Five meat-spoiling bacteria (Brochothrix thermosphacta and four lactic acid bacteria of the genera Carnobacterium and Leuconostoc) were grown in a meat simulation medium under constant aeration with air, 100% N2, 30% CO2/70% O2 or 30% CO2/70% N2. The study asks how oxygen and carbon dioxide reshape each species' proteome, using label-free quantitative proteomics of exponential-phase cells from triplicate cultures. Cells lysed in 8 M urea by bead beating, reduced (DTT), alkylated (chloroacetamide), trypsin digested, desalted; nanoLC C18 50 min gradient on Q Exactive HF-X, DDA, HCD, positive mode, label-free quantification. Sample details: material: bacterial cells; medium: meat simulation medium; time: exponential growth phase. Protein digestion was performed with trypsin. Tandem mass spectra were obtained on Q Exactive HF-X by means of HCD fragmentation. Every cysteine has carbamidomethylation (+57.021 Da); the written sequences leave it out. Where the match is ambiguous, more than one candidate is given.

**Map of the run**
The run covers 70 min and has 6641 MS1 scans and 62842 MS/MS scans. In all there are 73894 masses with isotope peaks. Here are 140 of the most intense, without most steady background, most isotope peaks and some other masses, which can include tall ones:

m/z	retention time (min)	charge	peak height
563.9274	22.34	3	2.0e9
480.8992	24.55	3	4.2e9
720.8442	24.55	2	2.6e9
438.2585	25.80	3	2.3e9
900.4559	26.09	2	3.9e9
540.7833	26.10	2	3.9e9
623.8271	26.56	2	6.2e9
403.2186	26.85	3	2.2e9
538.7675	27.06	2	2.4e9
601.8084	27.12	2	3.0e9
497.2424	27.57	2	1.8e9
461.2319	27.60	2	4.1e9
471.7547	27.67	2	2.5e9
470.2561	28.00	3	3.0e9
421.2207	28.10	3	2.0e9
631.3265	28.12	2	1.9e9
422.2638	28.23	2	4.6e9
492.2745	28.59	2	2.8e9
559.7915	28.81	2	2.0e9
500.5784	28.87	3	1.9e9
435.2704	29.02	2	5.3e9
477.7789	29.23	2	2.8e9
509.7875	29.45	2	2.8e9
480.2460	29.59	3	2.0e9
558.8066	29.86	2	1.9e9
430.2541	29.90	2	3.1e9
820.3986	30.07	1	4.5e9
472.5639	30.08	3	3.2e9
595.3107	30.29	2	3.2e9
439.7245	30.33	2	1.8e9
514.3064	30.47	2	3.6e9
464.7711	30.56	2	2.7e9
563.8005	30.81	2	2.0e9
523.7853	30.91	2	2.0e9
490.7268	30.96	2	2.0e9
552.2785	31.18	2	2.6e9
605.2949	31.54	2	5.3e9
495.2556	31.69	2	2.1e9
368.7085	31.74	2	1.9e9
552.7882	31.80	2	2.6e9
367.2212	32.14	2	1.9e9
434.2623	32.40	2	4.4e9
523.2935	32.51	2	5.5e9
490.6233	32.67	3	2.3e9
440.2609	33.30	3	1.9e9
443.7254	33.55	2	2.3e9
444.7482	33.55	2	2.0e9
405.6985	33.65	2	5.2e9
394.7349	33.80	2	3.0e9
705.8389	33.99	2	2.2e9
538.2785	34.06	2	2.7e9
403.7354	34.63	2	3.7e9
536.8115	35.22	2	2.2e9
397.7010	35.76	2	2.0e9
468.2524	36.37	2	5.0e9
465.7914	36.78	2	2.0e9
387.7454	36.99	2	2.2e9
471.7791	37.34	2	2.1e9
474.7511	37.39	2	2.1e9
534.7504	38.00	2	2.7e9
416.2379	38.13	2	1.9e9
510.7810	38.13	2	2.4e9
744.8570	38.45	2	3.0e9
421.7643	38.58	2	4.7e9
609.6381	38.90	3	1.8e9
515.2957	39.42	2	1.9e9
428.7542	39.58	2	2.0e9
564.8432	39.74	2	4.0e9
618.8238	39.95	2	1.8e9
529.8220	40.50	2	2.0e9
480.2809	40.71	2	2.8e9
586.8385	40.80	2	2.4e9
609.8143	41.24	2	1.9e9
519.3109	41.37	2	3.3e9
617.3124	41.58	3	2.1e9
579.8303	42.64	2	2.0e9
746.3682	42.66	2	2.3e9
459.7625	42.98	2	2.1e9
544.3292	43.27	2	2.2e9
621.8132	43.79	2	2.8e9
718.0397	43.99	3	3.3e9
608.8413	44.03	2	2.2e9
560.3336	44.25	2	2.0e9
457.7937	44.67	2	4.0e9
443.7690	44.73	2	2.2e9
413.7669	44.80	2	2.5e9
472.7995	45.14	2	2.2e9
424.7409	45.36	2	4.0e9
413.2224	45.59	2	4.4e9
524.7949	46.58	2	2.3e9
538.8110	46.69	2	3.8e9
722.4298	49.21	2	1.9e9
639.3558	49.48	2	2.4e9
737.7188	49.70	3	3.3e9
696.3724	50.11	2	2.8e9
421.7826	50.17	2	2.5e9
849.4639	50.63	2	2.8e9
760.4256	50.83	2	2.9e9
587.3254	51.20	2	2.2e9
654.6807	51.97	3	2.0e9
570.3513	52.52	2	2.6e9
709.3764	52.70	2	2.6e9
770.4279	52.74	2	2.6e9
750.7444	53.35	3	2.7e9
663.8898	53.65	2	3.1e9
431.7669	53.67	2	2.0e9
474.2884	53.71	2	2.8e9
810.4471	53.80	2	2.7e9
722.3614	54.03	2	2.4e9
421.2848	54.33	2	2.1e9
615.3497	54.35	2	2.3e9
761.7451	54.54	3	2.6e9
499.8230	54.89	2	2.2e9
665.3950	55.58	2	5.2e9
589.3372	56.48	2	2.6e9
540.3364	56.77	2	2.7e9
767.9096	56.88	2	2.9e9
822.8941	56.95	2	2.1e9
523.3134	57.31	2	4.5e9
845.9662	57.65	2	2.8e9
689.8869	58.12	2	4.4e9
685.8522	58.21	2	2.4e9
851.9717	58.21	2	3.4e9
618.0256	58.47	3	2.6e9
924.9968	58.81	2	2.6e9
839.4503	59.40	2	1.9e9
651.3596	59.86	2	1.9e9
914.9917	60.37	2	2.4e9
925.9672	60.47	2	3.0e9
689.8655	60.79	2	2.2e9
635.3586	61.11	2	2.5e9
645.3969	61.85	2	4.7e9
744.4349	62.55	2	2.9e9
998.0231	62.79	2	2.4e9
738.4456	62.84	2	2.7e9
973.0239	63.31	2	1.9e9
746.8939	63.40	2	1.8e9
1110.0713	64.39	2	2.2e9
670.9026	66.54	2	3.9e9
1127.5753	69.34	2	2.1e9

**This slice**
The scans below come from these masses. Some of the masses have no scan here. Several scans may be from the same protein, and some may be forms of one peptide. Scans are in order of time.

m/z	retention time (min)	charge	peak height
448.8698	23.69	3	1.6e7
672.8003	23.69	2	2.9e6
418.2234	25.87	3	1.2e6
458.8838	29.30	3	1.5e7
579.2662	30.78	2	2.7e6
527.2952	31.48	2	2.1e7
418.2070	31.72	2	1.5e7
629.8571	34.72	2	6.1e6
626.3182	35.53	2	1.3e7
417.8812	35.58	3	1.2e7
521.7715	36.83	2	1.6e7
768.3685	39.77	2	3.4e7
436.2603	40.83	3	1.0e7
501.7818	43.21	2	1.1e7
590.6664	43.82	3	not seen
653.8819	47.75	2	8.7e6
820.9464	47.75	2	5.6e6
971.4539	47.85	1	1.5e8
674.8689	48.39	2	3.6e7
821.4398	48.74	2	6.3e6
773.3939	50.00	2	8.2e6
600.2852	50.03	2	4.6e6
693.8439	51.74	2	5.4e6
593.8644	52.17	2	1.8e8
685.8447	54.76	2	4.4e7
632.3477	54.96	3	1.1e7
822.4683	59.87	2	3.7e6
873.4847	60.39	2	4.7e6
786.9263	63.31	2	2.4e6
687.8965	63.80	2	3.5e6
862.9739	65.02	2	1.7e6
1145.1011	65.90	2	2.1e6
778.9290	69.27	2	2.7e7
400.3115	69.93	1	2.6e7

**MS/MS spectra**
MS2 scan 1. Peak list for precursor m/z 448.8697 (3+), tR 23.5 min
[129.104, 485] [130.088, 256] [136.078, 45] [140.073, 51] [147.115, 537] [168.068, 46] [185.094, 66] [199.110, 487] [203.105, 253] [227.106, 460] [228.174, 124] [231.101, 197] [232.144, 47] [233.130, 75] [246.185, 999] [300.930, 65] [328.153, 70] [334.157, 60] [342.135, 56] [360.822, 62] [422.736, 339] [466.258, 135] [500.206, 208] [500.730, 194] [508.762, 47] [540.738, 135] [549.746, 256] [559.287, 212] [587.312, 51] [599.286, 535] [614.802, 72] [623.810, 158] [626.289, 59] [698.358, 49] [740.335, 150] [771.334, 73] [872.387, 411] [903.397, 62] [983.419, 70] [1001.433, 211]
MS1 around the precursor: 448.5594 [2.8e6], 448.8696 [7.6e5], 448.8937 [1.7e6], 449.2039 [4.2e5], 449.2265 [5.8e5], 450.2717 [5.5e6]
Proposed peptides:
* TENPYNCPHGR - 99%
Protein: DNA mismatch repair protein MutL (mutL, A0AAW9K099)
Assignments:
y2: 232.144
y4: 466.258
y5: 626.289
y6: 740.335
y7: 903.397
y8²⁺: 500.730
y8³⁺: 334.157
b2: 231.101
y8-NH3: 983.419
a2: 203.105
imm. Y: 136.078

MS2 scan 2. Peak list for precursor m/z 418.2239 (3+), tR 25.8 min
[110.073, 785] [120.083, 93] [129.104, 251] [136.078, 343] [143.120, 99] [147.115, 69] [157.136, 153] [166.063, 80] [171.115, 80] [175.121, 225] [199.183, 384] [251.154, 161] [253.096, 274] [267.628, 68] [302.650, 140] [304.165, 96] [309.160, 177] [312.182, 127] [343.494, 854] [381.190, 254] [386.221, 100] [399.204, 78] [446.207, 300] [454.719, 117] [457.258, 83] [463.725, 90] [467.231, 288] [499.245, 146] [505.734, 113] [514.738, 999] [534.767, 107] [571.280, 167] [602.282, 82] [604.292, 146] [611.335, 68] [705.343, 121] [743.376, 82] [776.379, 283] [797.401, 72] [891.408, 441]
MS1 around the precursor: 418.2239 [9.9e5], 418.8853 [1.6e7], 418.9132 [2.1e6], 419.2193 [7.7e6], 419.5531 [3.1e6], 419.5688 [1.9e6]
Proposed peptides: unknown

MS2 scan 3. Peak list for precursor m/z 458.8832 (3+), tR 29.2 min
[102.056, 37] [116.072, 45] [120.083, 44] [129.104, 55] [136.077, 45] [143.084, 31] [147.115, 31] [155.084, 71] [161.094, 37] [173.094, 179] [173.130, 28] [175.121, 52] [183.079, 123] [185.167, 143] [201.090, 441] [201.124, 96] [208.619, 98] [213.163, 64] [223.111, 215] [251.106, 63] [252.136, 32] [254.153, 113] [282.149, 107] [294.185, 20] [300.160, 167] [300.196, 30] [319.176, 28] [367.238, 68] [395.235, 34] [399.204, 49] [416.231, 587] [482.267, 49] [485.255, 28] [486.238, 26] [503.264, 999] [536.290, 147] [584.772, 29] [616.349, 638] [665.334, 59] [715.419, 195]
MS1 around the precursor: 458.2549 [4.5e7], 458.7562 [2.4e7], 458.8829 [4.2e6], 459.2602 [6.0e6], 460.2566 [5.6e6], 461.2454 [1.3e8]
Proposed peptides:
* STEDKNQDYFK - 60%
Protein: DNA mismatch repair protein MutL (mutL, A0AAW9K099), if the peptide is right
Assignments:
y1: 147.115
y2: 294.185
y1-H2O: 129.104
y9-H2O²⁺: 584.772
a2: 161.094
imm. E: 102.056
imm. F: 120.083
imm. Y: 136.077

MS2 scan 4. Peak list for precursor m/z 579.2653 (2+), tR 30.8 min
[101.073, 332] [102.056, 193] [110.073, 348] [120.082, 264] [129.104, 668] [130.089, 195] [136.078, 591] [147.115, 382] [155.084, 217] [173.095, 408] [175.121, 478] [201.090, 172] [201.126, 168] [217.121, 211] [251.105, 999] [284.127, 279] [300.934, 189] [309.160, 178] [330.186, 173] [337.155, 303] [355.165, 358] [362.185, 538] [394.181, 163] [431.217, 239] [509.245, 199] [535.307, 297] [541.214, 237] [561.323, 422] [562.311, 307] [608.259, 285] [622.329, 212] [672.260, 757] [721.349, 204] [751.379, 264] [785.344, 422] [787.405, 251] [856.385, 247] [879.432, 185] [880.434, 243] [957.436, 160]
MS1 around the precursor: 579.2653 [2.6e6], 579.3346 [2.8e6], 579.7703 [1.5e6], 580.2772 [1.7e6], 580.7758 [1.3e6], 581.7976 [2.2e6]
Proposed peptides:
* EATAIMM(+15.99)SCK - 85%
Protein: DNA mismatch repair protein MutL (mutL, A0AAW9K099)
Assignments:
y1: 147.115
y3: 394.181
y4: 541.214
y5: 672.260
y6: 785.344
y7: 856.385
y8: 957.436
b2: 201.090
y1-H2O: 129.104
y1-NH3: 130.089
y5-CH4SO: 608.259
y6-CH4SO: 721.349
b3-H2O: 284.127
b4-H2O: 355.165
a1: 102.056
a2: 173.095

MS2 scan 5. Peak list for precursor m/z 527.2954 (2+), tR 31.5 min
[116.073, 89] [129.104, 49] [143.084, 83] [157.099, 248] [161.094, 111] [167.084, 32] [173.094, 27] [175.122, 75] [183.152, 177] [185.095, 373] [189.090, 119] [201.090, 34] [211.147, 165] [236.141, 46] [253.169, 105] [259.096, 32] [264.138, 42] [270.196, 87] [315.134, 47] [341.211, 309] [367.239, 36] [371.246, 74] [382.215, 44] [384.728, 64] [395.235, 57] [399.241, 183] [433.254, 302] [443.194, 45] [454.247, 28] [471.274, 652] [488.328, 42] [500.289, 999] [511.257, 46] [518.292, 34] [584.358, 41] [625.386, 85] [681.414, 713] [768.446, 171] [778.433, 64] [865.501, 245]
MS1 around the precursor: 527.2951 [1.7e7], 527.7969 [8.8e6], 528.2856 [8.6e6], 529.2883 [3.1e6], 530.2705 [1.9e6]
Proposed peptides:
* STPSPIPAQR - 99%
Protein: DNA mismatch repair protein MutL (mutL, A0AAW9K099)
Assignments:
y1: 175.122
y4: 471.274
y5: 584.358
y6: 681.414
y6²⁺: 341.211
y7: 768.446
y7²⁺: 384.728
y8: 865.501
y8²⁺: 433.254
b2: 189.090
y4-NH3: 454.247
a2: 161.094
precursor-H2O²⁺: 518.292
internal PS-CO: 157.099
internal PS-H2O: 167.084
internal PI-CO: 183.152
internal PS: 185.095
internal PI: 211.147
internal PSPI: 395.235

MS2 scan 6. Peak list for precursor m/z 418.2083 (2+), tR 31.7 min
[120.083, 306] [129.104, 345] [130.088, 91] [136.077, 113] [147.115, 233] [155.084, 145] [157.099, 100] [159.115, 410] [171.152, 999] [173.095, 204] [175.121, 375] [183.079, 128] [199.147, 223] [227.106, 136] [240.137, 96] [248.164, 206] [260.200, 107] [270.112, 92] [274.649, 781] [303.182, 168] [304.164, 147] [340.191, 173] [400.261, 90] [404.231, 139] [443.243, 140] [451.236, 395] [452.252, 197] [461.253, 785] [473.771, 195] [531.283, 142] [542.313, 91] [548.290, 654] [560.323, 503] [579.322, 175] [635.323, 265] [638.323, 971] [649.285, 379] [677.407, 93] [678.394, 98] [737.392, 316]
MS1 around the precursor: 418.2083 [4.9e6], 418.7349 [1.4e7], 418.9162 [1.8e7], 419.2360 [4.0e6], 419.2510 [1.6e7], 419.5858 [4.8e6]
Proposed peptides:
* EASPFER - 99%
Protein: DNA mismatch repair protein MutL (mutL, A0AAW9K099)
Assignments:
y1: 175.121
y2: 304.164
y3: 451.236
y4: 548.290
y4²⁺: 274.649
y5: 635.323
b2-H2O: 183.079
b3-H2O: 270.112
a2: 173.095
imm. F: 120.083

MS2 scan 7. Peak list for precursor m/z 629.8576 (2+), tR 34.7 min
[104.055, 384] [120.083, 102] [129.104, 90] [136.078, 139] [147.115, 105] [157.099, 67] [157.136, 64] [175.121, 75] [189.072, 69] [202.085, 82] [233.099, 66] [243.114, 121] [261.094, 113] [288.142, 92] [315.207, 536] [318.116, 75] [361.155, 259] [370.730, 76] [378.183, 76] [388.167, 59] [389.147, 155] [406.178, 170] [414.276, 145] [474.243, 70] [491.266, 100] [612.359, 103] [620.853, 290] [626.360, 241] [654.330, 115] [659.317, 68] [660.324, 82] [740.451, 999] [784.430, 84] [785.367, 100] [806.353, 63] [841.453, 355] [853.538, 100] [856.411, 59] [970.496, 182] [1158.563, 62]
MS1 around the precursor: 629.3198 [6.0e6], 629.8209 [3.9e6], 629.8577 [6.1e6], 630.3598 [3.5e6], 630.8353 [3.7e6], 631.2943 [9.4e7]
Proposed peptides:
* QGGYIPSVRPGK - 90%
Protein: Protein translocase subunit SecY (secY, A0AAW9JRQ6)
Assignments:
y1: 147.115
y7: 740.451
y7²⁺: 370.730
y8: 853.538
b3: 243.114
b4: 406.178
y1-H2O: 129.104
b4-H2O: 388.167
b4-NH3: 389.147
a4: 378.183
precursor-H2O²⁺: 620.853
imm. Y: 136.078
Probably co-isolated: VGMEGGTPDVPAK [z=2] - b2 157.099, b3 288.142, y3 315.207, y4 414.276, y6 626.360, y8 784.430, y9 841.453, y10 970.496, y12 1158.563

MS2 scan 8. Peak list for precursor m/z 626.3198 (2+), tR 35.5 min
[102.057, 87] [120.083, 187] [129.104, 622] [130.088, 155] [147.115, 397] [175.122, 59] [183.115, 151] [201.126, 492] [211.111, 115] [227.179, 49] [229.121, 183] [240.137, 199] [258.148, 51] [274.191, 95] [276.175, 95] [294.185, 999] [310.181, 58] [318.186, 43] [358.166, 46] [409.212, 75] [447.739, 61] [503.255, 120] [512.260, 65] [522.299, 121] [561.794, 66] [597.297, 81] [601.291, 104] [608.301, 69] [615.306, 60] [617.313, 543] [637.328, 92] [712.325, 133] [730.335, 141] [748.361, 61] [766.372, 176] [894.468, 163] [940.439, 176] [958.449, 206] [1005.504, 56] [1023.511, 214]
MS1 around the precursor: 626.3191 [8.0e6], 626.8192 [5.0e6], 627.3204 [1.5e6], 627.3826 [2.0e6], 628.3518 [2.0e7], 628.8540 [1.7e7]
Proposed peptides:
* EVEKEDLDFK - 99%
Protein: DNA mismatch repair protein MutL (mutL, A0AAW9K099)
Assignments:
y1: 147.115
y2: 294.185
y3: 409.212
y4: 522.299
y5: 637.328
y6: 766.372
y7: 894.468
y7²⁺: 447.739
y8: 1023.511
y8²⁺: 512.260
y9²⁺: 561.794
b2: 229.121
b3: 358.166
b5: 615.306
b6: 730.335
b8: 958.449
y1-H2O: 129.104
y1-NH3: 130.088
y2-H2O: 276.175
y6-H2O: 748.361
y8-H2O: 1005.504
y8-H2O²⁺: 503.255
b2-H2O: 211.111
b5-H2O: 597.297
b6-H2O: 712.325
b8-H2O: 940.439
a1: 102.057
a2: 201.126
precursor-H2O²⁺: 617.313
internal EK-H2O: 240.137
internal EK: 258.148
imm. F: 120.083

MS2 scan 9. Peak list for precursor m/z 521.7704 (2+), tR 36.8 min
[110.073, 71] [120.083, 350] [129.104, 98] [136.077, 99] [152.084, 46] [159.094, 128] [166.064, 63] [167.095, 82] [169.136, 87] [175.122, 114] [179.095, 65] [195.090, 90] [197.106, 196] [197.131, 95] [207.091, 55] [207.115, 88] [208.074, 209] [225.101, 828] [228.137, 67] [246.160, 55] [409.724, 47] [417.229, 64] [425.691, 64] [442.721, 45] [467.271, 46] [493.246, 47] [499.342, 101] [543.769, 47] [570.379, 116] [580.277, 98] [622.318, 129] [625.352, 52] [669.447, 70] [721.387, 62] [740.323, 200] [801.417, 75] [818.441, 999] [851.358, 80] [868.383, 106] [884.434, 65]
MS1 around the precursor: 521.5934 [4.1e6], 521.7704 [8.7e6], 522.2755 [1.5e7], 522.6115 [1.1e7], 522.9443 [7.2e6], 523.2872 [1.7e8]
Proposed peptides:
* SHPVWFNR - 99%
Protein: DNA mismatch repair protein MutL (mutL, A0AAW9K099)
Assignments:
y1: 175.122
y4: 622.318
y5: 721.387
y6: 818.441
y6²⁺: 409.724
b2: 225.101
y6-NH3: 801.417
b2-H2O: 207.091
a2: 197.106
internal PV-CO: 169.136
internal PV: 197.131
imm. H: 110.073
imm. F: 120.083
imm. W: 159.094

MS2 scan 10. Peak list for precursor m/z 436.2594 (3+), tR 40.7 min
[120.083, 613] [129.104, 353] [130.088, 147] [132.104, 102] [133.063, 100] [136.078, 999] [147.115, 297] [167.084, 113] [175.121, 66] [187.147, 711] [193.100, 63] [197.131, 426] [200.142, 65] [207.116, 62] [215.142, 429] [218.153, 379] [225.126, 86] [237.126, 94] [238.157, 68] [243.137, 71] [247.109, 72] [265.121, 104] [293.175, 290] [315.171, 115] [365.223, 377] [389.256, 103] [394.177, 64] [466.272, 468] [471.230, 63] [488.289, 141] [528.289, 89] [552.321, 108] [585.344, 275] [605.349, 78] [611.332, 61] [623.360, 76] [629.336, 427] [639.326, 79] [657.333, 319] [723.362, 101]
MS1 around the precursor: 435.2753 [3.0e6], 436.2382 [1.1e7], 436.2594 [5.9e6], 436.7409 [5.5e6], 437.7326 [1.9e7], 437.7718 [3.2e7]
Proposed peptides:
* LGTHITVPGVNAK - 90%
Protein: Protein translocase subunit SecY (secY, A0AAW9JRQ6)
Assignments:
y1: 147.115
y2: 218.153
y5: 488.289
y6: 585.344
y6²⁺: 293.175
b6: 623.360
y1-H2O: 129.104
y1-NH3: 130.088
y2-H2O: 200.142
y3-NH3: 315.171
b6-H2O: 605.349

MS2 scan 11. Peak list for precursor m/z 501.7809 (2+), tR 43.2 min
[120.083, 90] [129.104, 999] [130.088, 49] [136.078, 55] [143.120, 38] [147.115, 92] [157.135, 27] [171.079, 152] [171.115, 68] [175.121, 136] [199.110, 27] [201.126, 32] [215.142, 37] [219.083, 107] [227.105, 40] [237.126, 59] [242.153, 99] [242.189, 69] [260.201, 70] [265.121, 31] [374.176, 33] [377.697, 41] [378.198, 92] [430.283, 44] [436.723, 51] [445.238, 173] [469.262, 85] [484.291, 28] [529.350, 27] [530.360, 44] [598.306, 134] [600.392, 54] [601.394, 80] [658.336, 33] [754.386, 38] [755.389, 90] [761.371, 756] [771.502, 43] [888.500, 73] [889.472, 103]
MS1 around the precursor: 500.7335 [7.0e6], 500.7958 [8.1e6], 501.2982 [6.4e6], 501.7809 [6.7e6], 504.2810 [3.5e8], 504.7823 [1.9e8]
Proposed peptides:
* IKYEFFR - 99%
Protein: DNA mismatch repair protein MutL (mutL, A0AAW9K099)
Assignments:
y1: 175.121
y3: 469.262
y4: 598.306
y5: 761.371
y6: 889.472
y6²⁺: 445.238
b2: 242.189
y6-NH3²⁺: 436.723
imm. F: 120.083
imm. Y: 136.078

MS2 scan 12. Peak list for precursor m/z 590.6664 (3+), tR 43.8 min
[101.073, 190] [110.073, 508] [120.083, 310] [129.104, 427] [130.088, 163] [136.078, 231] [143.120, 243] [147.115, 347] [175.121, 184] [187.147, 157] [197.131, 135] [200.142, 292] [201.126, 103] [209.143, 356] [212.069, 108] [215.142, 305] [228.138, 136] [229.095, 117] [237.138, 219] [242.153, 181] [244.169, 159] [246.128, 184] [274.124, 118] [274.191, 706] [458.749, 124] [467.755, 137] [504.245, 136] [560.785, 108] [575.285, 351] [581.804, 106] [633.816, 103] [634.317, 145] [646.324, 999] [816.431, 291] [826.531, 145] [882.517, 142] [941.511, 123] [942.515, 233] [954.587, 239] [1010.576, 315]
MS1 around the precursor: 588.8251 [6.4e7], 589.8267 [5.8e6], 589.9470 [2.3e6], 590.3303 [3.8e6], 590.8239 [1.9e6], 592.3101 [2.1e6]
Proposed peptides:
* KIQIIDNGAGIAADDVR at M+1 - 99%
Protein: DNA mismatch repair protein MutL (mutL, A0AAW9K099)
Assignments:
y1: 175.121
y2: 274.191
y4: 504.245
y5: 575.285
y6: 646.324
y8: 816.431
b8: 882.517
b10: 1010.576
internal AGI: 242.153
imm. Q: 101.073

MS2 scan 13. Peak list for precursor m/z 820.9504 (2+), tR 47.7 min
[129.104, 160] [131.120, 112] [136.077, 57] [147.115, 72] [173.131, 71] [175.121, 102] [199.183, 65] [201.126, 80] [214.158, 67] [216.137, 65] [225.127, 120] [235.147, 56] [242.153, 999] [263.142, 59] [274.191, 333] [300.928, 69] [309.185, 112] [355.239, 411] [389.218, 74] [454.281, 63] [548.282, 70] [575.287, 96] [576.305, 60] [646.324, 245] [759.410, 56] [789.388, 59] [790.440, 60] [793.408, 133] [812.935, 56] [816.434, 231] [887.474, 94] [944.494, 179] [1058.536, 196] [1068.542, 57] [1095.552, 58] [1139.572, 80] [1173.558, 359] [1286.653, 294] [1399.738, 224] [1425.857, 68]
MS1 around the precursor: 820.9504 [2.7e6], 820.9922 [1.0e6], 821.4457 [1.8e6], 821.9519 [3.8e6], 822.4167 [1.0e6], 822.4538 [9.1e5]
Proposed peptides:
* IQIIDNGAGIAADDVR - 90%
Protein: DNA mismatch repair protein MutL (mutL, A0AAW9K099)
Assignments:
y1: 175.121
y2: 274.191
y3: 389.218
y5: 575.287
y6: 646.324
y7: 759.410
y8: 816.434
y9: 887.474
y10: 944.494
y11: 1058.536
y12: 1173.558
y13: 1286.653
y14: 1399.738
b2: 242.153
b3: 355.239
b2-NH3: 225.127
a2: 214.158

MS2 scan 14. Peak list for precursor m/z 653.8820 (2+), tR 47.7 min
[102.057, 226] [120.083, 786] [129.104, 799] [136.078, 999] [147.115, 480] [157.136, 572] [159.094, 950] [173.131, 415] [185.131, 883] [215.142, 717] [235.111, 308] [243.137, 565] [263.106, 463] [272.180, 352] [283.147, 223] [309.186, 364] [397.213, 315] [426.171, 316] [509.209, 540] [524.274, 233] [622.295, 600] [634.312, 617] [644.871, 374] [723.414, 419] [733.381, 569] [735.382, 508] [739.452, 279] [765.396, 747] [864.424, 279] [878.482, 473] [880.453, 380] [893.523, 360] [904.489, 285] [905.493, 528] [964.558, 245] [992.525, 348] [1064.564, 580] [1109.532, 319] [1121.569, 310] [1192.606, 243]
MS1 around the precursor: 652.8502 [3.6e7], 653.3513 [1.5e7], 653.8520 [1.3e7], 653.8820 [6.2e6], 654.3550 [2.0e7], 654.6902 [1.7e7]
Proposed peptides:
* QTLAGIYGVSVAK - 90%
Protein: DNA mismatch repair protein MutL (mutL, A0AAW9K099)
Assignments:
y1: 147.115
y7: 723.414
y9: 893.523
y10: 964.558
b4-NH3: 397.213
precursor-H2O²⁺: 644.871
imm. Y: 136.078

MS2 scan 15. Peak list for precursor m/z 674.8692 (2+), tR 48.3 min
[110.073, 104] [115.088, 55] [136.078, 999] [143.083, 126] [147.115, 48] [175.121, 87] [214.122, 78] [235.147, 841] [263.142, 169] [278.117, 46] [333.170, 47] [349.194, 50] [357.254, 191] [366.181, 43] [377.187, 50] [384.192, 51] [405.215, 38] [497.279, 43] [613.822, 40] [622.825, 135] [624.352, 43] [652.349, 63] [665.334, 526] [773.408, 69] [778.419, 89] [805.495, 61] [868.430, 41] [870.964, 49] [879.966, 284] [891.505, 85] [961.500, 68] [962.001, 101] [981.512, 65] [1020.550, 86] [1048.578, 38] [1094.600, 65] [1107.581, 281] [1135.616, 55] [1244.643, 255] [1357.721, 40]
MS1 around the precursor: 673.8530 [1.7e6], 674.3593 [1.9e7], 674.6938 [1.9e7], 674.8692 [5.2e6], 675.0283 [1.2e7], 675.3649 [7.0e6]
Proposed peptides:
* AAASDQSTFLPLK - 90%
Protein: Protein translocase subunit SecY (secY, A0AAW9JRQ6)
Assignments:
y1: 147.115
y3: 357.254
y7: 805.495
y9: 1048.578
y10: 1135.616
b2: 143.083
b3: 214.122
a2: 115.088

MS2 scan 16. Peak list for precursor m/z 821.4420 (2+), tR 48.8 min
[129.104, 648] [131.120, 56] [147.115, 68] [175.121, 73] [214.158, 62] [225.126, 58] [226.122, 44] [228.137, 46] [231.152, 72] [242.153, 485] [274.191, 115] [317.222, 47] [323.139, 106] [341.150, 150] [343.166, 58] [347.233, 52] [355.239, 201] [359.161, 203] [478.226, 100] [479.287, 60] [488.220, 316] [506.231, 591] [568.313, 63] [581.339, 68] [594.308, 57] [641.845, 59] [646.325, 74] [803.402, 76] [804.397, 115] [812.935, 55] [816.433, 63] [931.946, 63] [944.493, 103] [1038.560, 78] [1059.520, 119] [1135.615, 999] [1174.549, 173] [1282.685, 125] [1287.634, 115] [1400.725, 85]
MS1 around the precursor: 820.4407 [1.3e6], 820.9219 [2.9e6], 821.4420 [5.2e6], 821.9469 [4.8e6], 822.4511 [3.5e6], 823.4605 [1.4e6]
Against scan 13, this peptide measures about 0.98 Da heavier. The peaks in common include scan 13's b2, b3, y1, y2, y6, y8 and y10. Shifted by that mass: that scan's y11 to 1059.520, y12 to 1174.549, y13 to 1287.634, y14 to 1400.725.
Proposed peptides:
* IQIIDN(+0.98)GAGIAADDVR - 99%
Protein: DNA mismatch repair protein MutL (mutL, A0AAW9K099)
Assignments:
y1: 175.121
y2: 274.191
y6: 646.325
y8: 816.433
y10: 944.493
y11: 1059.520
y12: 1174.549
y13: 1287.634
y14: 1400.725
b2: 242.153
b3: 355.239
b2-NH3: 225.126
a2: 214.158

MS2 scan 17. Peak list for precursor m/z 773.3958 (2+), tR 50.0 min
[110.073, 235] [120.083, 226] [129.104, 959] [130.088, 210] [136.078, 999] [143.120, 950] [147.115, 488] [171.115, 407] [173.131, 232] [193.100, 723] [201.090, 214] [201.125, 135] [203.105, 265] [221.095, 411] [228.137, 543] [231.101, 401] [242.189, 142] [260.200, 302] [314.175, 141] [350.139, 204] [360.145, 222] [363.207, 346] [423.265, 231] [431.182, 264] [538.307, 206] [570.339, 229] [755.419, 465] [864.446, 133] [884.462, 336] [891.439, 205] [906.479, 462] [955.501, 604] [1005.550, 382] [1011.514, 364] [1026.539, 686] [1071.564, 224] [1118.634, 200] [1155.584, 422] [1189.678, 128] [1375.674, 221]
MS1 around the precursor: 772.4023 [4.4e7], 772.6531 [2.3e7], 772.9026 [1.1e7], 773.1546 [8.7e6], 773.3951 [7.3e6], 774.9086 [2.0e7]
Proposed peptides:
* GIGYEAAEGQFYLK - 99%
Protein: DNA mismatch repair protein MutL (mutL, A0AAW9K099)
Assignments:
y1: 147.115
y2: 260.200
y3: 423.265
y4: 570.339
y6: 755.419
y7: 884.462
y8: 955.501
y9: 1026.539
y10: 1155.584
y12: 1375.674
b2: 171.115
b3: 228.137
y1-H2O: 129.104
y1-NH3: 130.088
y2-H2O: 242.189
a2: 143.120
internal GY-CO: 193.100
internal EA: 201.090
internal GY: 221.095
internal GYE: 350.139
imm. F: 120.083
imm. Y: 136.078

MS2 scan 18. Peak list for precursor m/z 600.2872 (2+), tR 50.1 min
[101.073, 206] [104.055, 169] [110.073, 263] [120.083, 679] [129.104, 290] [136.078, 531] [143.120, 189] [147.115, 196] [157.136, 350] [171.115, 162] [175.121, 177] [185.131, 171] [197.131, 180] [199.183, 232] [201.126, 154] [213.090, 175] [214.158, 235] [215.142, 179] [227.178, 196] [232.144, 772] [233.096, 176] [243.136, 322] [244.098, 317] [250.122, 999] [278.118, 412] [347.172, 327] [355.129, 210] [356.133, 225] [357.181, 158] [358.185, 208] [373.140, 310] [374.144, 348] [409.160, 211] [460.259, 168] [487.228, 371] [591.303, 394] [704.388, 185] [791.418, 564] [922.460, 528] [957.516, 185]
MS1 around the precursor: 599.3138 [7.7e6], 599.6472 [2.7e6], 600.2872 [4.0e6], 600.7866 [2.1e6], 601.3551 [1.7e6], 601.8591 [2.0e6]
Proposed peptides:
* NYMSIMIN(+0.98)GR - 99%
Protein: DNA mismatch repair protein MutL (mutL, A0AAW9K099)
Assignments:
y1: 175.121
y2: 232.144
y3: 347.172
y4: 460.259
y5: 591.303
y6: 704.388
y7: 791.418
y8: 922.460
b2: 278.118
b3: 409.160
a2: 250.122
internal SI: 201.126
imm. M: 104.055
imm. Y: 136.078

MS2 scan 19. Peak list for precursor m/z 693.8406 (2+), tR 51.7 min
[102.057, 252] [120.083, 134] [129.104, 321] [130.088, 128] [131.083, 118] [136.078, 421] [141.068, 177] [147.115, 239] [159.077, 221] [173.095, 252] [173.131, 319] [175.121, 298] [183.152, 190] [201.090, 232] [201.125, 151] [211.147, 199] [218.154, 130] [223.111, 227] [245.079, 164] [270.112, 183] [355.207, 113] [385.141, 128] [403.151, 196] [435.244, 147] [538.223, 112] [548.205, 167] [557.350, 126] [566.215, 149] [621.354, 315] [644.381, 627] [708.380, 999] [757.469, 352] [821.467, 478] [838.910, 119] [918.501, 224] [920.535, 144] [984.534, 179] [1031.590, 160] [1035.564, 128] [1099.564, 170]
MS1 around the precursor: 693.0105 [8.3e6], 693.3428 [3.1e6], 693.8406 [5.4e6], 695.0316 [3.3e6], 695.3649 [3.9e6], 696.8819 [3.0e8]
Proposed peptides:
* GTEDYISSVLM(+15.99)R - 99%
Protein: Protein translocase subunit SecY (secY, A0AAW9JRQ6)
Assignments:
y1: 175.121
y3: 435.244
y5: 621.354
y6: 708.380
y7: 821.467
y8: 984.534
y9: 1099.564
b2: 159.077
b4: 403.151
b5: 566.215
y5-CH4SO: 557.350
y6-CH4SO: 644.381
y7-CH4SO: 757.469
y8-CH4SO: 920.535
y9-CH4SO: 1035.564
b2-H2O: 141.068
b3-H2O: 270.112
b4-H2O: 385.141
b5-H2O: 548.205
a2: 131.083
a5: 538.223
internal IS-CO: 173.131
internal IS: 201.125
internal ED: 245.079
imm. E: 102.057
imm. Y: 136.078

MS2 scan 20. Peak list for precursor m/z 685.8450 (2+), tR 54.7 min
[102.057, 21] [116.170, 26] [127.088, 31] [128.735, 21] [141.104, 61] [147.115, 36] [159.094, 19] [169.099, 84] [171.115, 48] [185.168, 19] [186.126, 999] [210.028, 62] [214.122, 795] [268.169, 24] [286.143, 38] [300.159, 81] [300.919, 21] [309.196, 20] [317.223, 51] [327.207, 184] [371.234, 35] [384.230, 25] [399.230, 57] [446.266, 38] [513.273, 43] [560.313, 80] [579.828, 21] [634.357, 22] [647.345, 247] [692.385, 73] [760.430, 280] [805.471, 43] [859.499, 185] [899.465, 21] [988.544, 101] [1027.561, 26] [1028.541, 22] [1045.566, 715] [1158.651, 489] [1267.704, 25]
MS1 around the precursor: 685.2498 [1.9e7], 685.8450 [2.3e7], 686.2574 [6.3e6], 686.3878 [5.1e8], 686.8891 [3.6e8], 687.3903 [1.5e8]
Proposed peptides:
* GTEDYISSVLMR - 60%
Protein: Protein translocase subunit SecY (secY, A0AAW9JRQ6), if the peptide is right
Assignments:
y6: 692.385
y7: 805.471

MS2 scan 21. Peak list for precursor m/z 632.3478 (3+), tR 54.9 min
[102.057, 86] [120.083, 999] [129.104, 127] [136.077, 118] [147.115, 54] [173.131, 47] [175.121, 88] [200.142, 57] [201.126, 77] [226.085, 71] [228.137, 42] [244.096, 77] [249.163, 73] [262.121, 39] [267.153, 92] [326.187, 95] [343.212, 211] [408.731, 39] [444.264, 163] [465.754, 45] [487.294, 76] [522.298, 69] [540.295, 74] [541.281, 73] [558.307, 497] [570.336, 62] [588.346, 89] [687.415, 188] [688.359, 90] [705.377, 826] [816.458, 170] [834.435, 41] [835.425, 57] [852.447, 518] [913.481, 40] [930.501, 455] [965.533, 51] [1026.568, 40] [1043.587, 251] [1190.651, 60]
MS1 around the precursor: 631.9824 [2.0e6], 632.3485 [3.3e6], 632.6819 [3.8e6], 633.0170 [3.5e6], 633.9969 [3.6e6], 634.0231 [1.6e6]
Proposed peptides:
* KGTSITVENLFFNTPAR - 99%
Protein: DNA mismatch repair protein MutL (mutL, A0AAW9K099)
Assignments:
y1: 175.121
y3: 343.212
y4: 444.264
y5: 558.307
y6: 705.377
y7: 852.447
y8: 965.533
y9²⁺: 540.295
b5: 487.294
b6: 588.346
b7: 687.415
b8: 816.458
b8²⁺: 408.731
b9: 930.501
b9²⁺: 465.754
b10: 1043.587
b10²⁺: 522.298
b11: 1190.651
y3-NH3: 326.187
y5-NH3: 541.281
y7-H2O: 834.435
y7-NH3: 835.425
b6-H2O: 570.336
b9-NH3: 913.481
b10-NH3: 1026.568
internal SI-CO: 173.131
internal NL-CO: 200.142
internal SI: 201.126
internal EN-H2O: 226.085
internal NL: 228.137
internal EN: 244.096
internal FN: 262.121
imm. E: 102.057
imm. F: 120.083

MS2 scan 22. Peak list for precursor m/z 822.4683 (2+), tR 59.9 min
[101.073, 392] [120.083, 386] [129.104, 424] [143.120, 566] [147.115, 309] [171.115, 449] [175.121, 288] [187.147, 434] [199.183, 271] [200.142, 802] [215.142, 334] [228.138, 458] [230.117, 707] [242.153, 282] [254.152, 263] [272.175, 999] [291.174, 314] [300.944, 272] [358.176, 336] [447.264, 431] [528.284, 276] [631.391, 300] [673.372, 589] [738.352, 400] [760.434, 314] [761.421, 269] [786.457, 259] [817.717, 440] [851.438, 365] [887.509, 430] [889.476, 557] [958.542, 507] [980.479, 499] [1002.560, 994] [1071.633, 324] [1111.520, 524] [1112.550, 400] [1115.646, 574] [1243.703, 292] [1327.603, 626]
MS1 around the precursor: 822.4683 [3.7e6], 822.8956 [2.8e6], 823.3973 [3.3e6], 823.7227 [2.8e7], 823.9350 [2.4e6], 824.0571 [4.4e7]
Proposed peptides:
* TIQTELATIGDIVNR - 75%
* TLQTELATIGDIVNR - 10%
Mass alone cannot separate the I and L versions.
Protein: DNA mismatch repair protein MutL (mutL, A0AAW9K099)
Assignments (first sequence):
y1: 175.121
y6: 673.372
y7: 786.457
y8: 887.509
y9: 958.542
y10: 1071.633
b2: 215.142
a2: 187.147
imm. Q: 101.073
Probably co-isolated: FGISEMEITDEAFR [z=2] - y6 738.352, y7 851.438, y8 980.479, y9 1111.520, y11 1327.603

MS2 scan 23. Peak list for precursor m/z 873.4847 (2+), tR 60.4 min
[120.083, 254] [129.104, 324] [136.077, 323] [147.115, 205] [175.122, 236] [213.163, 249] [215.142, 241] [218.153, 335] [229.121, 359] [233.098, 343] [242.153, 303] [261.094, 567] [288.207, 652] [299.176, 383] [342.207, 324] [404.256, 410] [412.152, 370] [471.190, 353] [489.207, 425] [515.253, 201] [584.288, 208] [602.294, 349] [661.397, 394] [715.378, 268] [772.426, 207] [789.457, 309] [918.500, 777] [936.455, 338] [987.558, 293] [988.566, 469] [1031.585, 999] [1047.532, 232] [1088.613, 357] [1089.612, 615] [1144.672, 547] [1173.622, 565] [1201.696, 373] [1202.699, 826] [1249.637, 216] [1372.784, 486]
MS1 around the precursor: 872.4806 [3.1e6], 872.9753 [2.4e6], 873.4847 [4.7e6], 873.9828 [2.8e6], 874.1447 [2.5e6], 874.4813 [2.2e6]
Proposed peptides:
* EMIDLLLEQGSISVAK - 99%
Protein: DNA mismatch repair protein MutL (mutL, A0AAW9K099)
Assignments:
y1: 147.115
y2: 218.153
y4: 404.256
y7: 661.397
y8: 789.457
y9: 918.500
y10: 1031.585
y11: 1144.672
y13: 1372.784
b2: 261.094
b4: 489.207
b5: 602.294
b6: 715.378
y1-H2O: 129.104
y8-NH3: 772.426
a2: 233.098
internal ID: 229.121
internal IDL: 342.207

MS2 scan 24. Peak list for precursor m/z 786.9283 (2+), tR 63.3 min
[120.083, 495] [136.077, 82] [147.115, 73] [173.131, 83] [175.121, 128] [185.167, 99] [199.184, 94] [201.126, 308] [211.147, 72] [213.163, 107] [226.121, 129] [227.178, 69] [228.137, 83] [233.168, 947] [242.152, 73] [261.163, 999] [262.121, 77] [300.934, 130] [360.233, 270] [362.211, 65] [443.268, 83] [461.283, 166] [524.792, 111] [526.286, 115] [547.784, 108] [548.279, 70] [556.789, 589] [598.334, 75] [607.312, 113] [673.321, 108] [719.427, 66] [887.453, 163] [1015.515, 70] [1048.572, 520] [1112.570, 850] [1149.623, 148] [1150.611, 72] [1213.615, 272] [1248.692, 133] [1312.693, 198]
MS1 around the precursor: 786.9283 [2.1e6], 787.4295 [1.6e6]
Proposed peptides:
* FIVTPQTIM(+15.99)GFFR - 99%
Protein: Protein translocase subunit SecY (secY, A0AAW9JRQ6)
Assignments:
y1: 175.121
y4: 526.286
y5: 673.321
y7: 887.453
y8: 1015.515
y9: 1112.570
y9²⁺: 556.789
y10: 1213.615
y10²⁺: 607.312
y11: 1312.693
b2: 261.163
b3: 360.233
b4: 461.283
y9-CH4SO: 1048.572
y9-CH4SO²⁺: 524.792
y9-H2O²⁺: 547.784
y9-NH3²⁺: 548.279
y10-CH4SO: 1149.623
y11-CH4SO: 1248.692
b4-H2O: 443.268
a2: 233.168
internal VT-CO: 173.131
internal IV-CO: 185.167
internal VT: 201.126
internal IV: 213.163
internal PQ: 226.121
imm. F: 120.083

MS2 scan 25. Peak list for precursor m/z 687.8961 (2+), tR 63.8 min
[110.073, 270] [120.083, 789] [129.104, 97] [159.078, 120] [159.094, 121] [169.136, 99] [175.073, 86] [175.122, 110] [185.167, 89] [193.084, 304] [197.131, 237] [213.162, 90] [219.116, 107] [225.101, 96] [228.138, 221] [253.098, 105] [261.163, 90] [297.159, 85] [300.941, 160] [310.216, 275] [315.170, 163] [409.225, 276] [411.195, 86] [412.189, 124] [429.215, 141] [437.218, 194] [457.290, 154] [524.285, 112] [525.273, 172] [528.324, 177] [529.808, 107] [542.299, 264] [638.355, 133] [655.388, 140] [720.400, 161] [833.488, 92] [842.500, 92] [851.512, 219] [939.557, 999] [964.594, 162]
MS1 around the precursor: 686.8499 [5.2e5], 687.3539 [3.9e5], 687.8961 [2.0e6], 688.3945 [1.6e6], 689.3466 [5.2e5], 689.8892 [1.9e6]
Proposed peptides:
* INSAGVIPVIFASS - 99%
Protein: Protein translocase subunit SecY (secY, A0AAW9JRQ6)
Assignments:
y2: 193.084
y4: 411.195
y7: 720.400
y8: 833.488
b2: 228.138
b3: 315.170
b6: 542.299
b7: 655.388
b9: 851.512
b10: 964.594
y2-H2O: 175.073
b3-H2O: 297.159
b6-H2O: 524.285
b6-NH3: 525.273
b7-NH3: 638.355
internal SA: 159.078
internal PV-CO: 169.136
internal VI-CO: 185.167
internal PV: 197.131
internal VI: 213.162
internal FA: 219.116
internal IF: 261.163
internal VIP: 310.216
internal PVIF: 457.290
internal PVIFA: 528.324
imm. F: 120.083

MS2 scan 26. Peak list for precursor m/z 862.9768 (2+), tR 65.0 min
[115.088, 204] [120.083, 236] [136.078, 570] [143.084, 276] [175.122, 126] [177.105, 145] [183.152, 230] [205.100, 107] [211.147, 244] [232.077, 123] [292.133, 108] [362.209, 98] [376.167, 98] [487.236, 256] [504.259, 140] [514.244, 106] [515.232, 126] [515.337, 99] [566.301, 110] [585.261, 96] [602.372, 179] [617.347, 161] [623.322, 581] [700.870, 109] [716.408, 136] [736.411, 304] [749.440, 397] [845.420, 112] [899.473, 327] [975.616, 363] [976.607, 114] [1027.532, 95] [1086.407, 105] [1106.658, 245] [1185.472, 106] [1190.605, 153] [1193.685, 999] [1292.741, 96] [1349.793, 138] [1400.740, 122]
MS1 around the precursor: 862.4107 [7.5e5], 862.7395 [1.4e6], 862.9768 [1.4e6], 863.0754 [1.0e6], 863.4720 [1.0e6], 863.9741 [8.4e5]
Proposed peptides:
* GFGNGVSMIIFSGIVAR - 99%
Protein: Protein translocase subunit SecY (secY, A0AAW9JRQ6)
Assignments:
y1: 175.122
y5: 515.337
y6: 602.372
y7: 749.440
y9: 975.616
y10: 1106.658
y11: 1193.685
y12: 1292.741
y13: 1349.793
b2: 205.100
b4: 376.167
b6-H2O: 514.244
b6-NH3: 515.232
b9-H2O: 845.420
a2: 177.105
internal FSG: 292.133
imm. F: 120.083

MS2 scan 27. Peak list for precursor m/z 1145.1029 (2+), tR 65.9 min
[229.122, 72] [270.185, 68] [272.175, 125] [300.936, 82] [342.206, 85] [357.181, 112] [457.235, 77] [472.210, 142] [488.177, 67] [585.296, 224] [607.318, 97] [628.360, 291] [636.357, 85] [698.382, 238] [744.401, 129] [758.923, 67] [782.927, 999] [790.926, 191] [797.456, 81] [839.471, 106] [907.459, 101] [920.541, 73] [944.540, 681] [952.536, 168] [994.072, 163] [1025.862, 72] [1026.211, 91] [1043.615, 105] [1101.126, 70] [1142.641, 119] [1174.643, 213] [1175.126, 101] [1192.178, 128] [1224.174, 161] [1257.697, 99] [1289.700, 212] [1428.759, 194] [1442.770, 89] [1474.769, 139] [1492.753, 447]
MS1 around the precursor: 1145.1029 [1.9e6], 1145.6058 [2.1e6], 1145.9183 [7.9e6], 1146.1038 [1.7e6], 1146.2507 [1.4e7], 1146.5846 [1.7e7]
Proposed peptides:
* DLQDLLVPIM(+15.99)LDYPNSDAIK - 90%
Protein: DNA mismatch repair protein MutL (mutL, A0AAW9K099)
Assignments:
y7: 744.401
y8: 907.459
y13: 1492.753
b2: 229.122
b3: 357.181
b4: 472.210
b5: 585.296
b6: 698.382
b7: 797.456
y13-CH4SO: 1428.759
internal DLL: 342.206

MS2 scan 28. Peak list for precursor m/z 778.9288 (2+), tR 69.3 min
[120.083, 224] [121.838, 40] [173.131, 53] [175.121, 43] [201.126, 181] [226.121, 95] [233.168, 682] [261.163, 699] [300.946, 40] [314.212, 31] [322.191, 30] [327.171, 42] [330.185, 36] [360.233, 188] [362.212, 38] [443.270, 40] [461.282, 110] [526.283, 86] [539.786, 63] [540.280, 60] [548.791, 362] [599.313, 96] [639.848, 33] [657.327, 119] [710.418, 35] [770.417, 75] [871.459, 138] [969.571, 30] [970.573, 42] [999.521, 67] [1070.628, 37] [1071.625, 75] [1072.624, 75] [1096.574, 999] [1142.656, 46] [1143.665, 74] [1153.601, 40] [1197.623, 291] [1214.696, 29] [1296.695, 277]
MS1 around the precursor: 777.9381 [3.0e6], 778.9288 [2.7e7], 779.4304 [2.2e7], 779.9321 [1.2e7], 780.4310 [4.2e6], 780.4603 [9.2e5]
Compared with scan 24, this peptide measures about 16.00 Da lighter. Shared peaks include scan 24's b2, b3, b4, y1 and y4. Moved by the same mass, divided by the ion's charge: scan 24's y5 to 657.327, y7 to 871.459, y8 to 999.521, y9 to 1096.574, y9²⁺ to 548.791.
Proposed peptides:
* FIVTPQTIMGFFR - 99%
Protein: Protein translocase subunit SecY (secY, A0AAW9JRQ6)
Assignments:
y1: 175.121
y2: 322.191
y4: 526.283
y5: 657.327
y6: 770.417
y7: 871.459
y8: 999.521
y9: 1096.574
y9²⁺: 548.791
y10: 1197.623
y10²⁺: 599.313
y11: 1296.695
b2: 261.163
b3: 360.233
b4: 461.282
y9-H2O²⁺: 539.786
y9-NH3²⁺: 540.280
y11-H2O²⁺: 639.848
b4-H2O: 443.270
a2: 233.168
internal VT-CO: 173.131
internal VT: 201.126
internal PQ: 226.121
internal IVT: 314.212
internal TPQ: 327.171
imm. F: 120.083

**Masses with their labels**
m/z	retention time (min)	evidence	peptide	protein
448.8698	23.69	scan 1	TENPYNCPHGR	mutL
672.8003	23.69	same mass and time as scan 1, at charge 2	TENPYNCPHGR	mutL
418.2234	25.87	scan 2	not assigned	-
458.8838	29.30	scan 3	STEDKNQDYFK (uncertain)	mutL, if the peptide is right
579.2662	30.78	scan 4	EATAIMM(+15.99)SCK	mutL
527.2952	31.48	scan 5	STPSPIPAQR	mutL
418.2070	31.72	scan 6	EASPFER	mutL
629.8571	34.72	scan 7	QGGYIPSVRPGK	secY
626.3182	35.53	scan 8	EVEKEDLDFK	mutL
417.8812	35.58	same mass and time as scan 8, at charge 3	EVEKEDLDFK	mutL
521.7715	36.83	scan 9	SHPVWFNR	mutL
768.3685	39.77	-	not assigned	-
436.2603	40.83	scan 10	LGTHITVPGVNAK	secY
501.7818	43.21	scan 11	IKYEFFR	mutL
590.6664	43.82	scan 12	KIQIIDNGAGIAADDVR at M+1	mutL
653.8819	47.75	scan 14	QTLAGIYGVSVAK	mutL
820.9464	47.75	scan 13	IQIIDNGAGIAADDVR	mutL
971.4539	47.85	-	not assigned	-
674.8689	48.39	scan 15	AAASDQSTFLPLK	secY
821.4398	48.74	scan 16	IQIIDN(+0.98)GAGIAADDVR	mutL
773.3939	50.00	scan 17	GIGYEAAEGQFYLK	mutL
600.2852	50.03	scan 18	NYMSIMIN(+0.98)GR	mutL
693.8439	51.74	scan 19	GTEDYISSVLM(+15.99)R	secY
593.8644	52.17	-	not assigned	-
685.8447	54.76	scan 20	GTEDYISSVLMR (uncertain)	secY, if the peptide is right
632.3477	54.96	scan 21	KGTSITVENLFFNTPAR	mutL
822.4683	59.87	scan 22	TIQTELATIGDIVNR (I or L uncertain)	mutL
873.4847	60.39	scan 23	EMIDLLLEQGSISVAK	mutL
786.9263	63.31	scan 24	FIVTPQTIM(+15.99)GFFR	secY
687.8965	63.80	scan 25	INSAGVIPVIFASS	secY
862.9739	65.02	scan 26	GFGNGVSMIIFSGIVAR	secY
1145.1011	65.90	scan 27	DLQDLLVPIM(+15.99)LDYPNSDAIK	mutL
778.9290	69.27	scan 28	FIVTPQTIMGFFR	secY
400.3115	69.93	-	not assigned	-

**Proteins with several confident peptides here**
- Scans 1, 4, 5, 6, 8, 9, 11, 12, 13, 14, 16, 17, 18, 21, 22, 23 and 27: 16 peptides of DNA mismatch repair protein MutL (mutL, A0AAW9K099). These scans cover residues 54-70, 140-156, 162-176, 206-218, 222-231, 247-256, 405-435, 547-553, 562-581, 608-615, 624-639, 642-651 and 675-685 of its 707 residues. Scan 3 may belong here too.
- Scans 7, 10, 15, 19, 24, 25, 26 and 28: 7 peptides of Protein translocase subunit SecY (secY, A0AAW9JRQ6). These scans cover residues 30-42, 174-190, 249-288 and 343-366 of its 430 residues. Scan 20 may belong here too.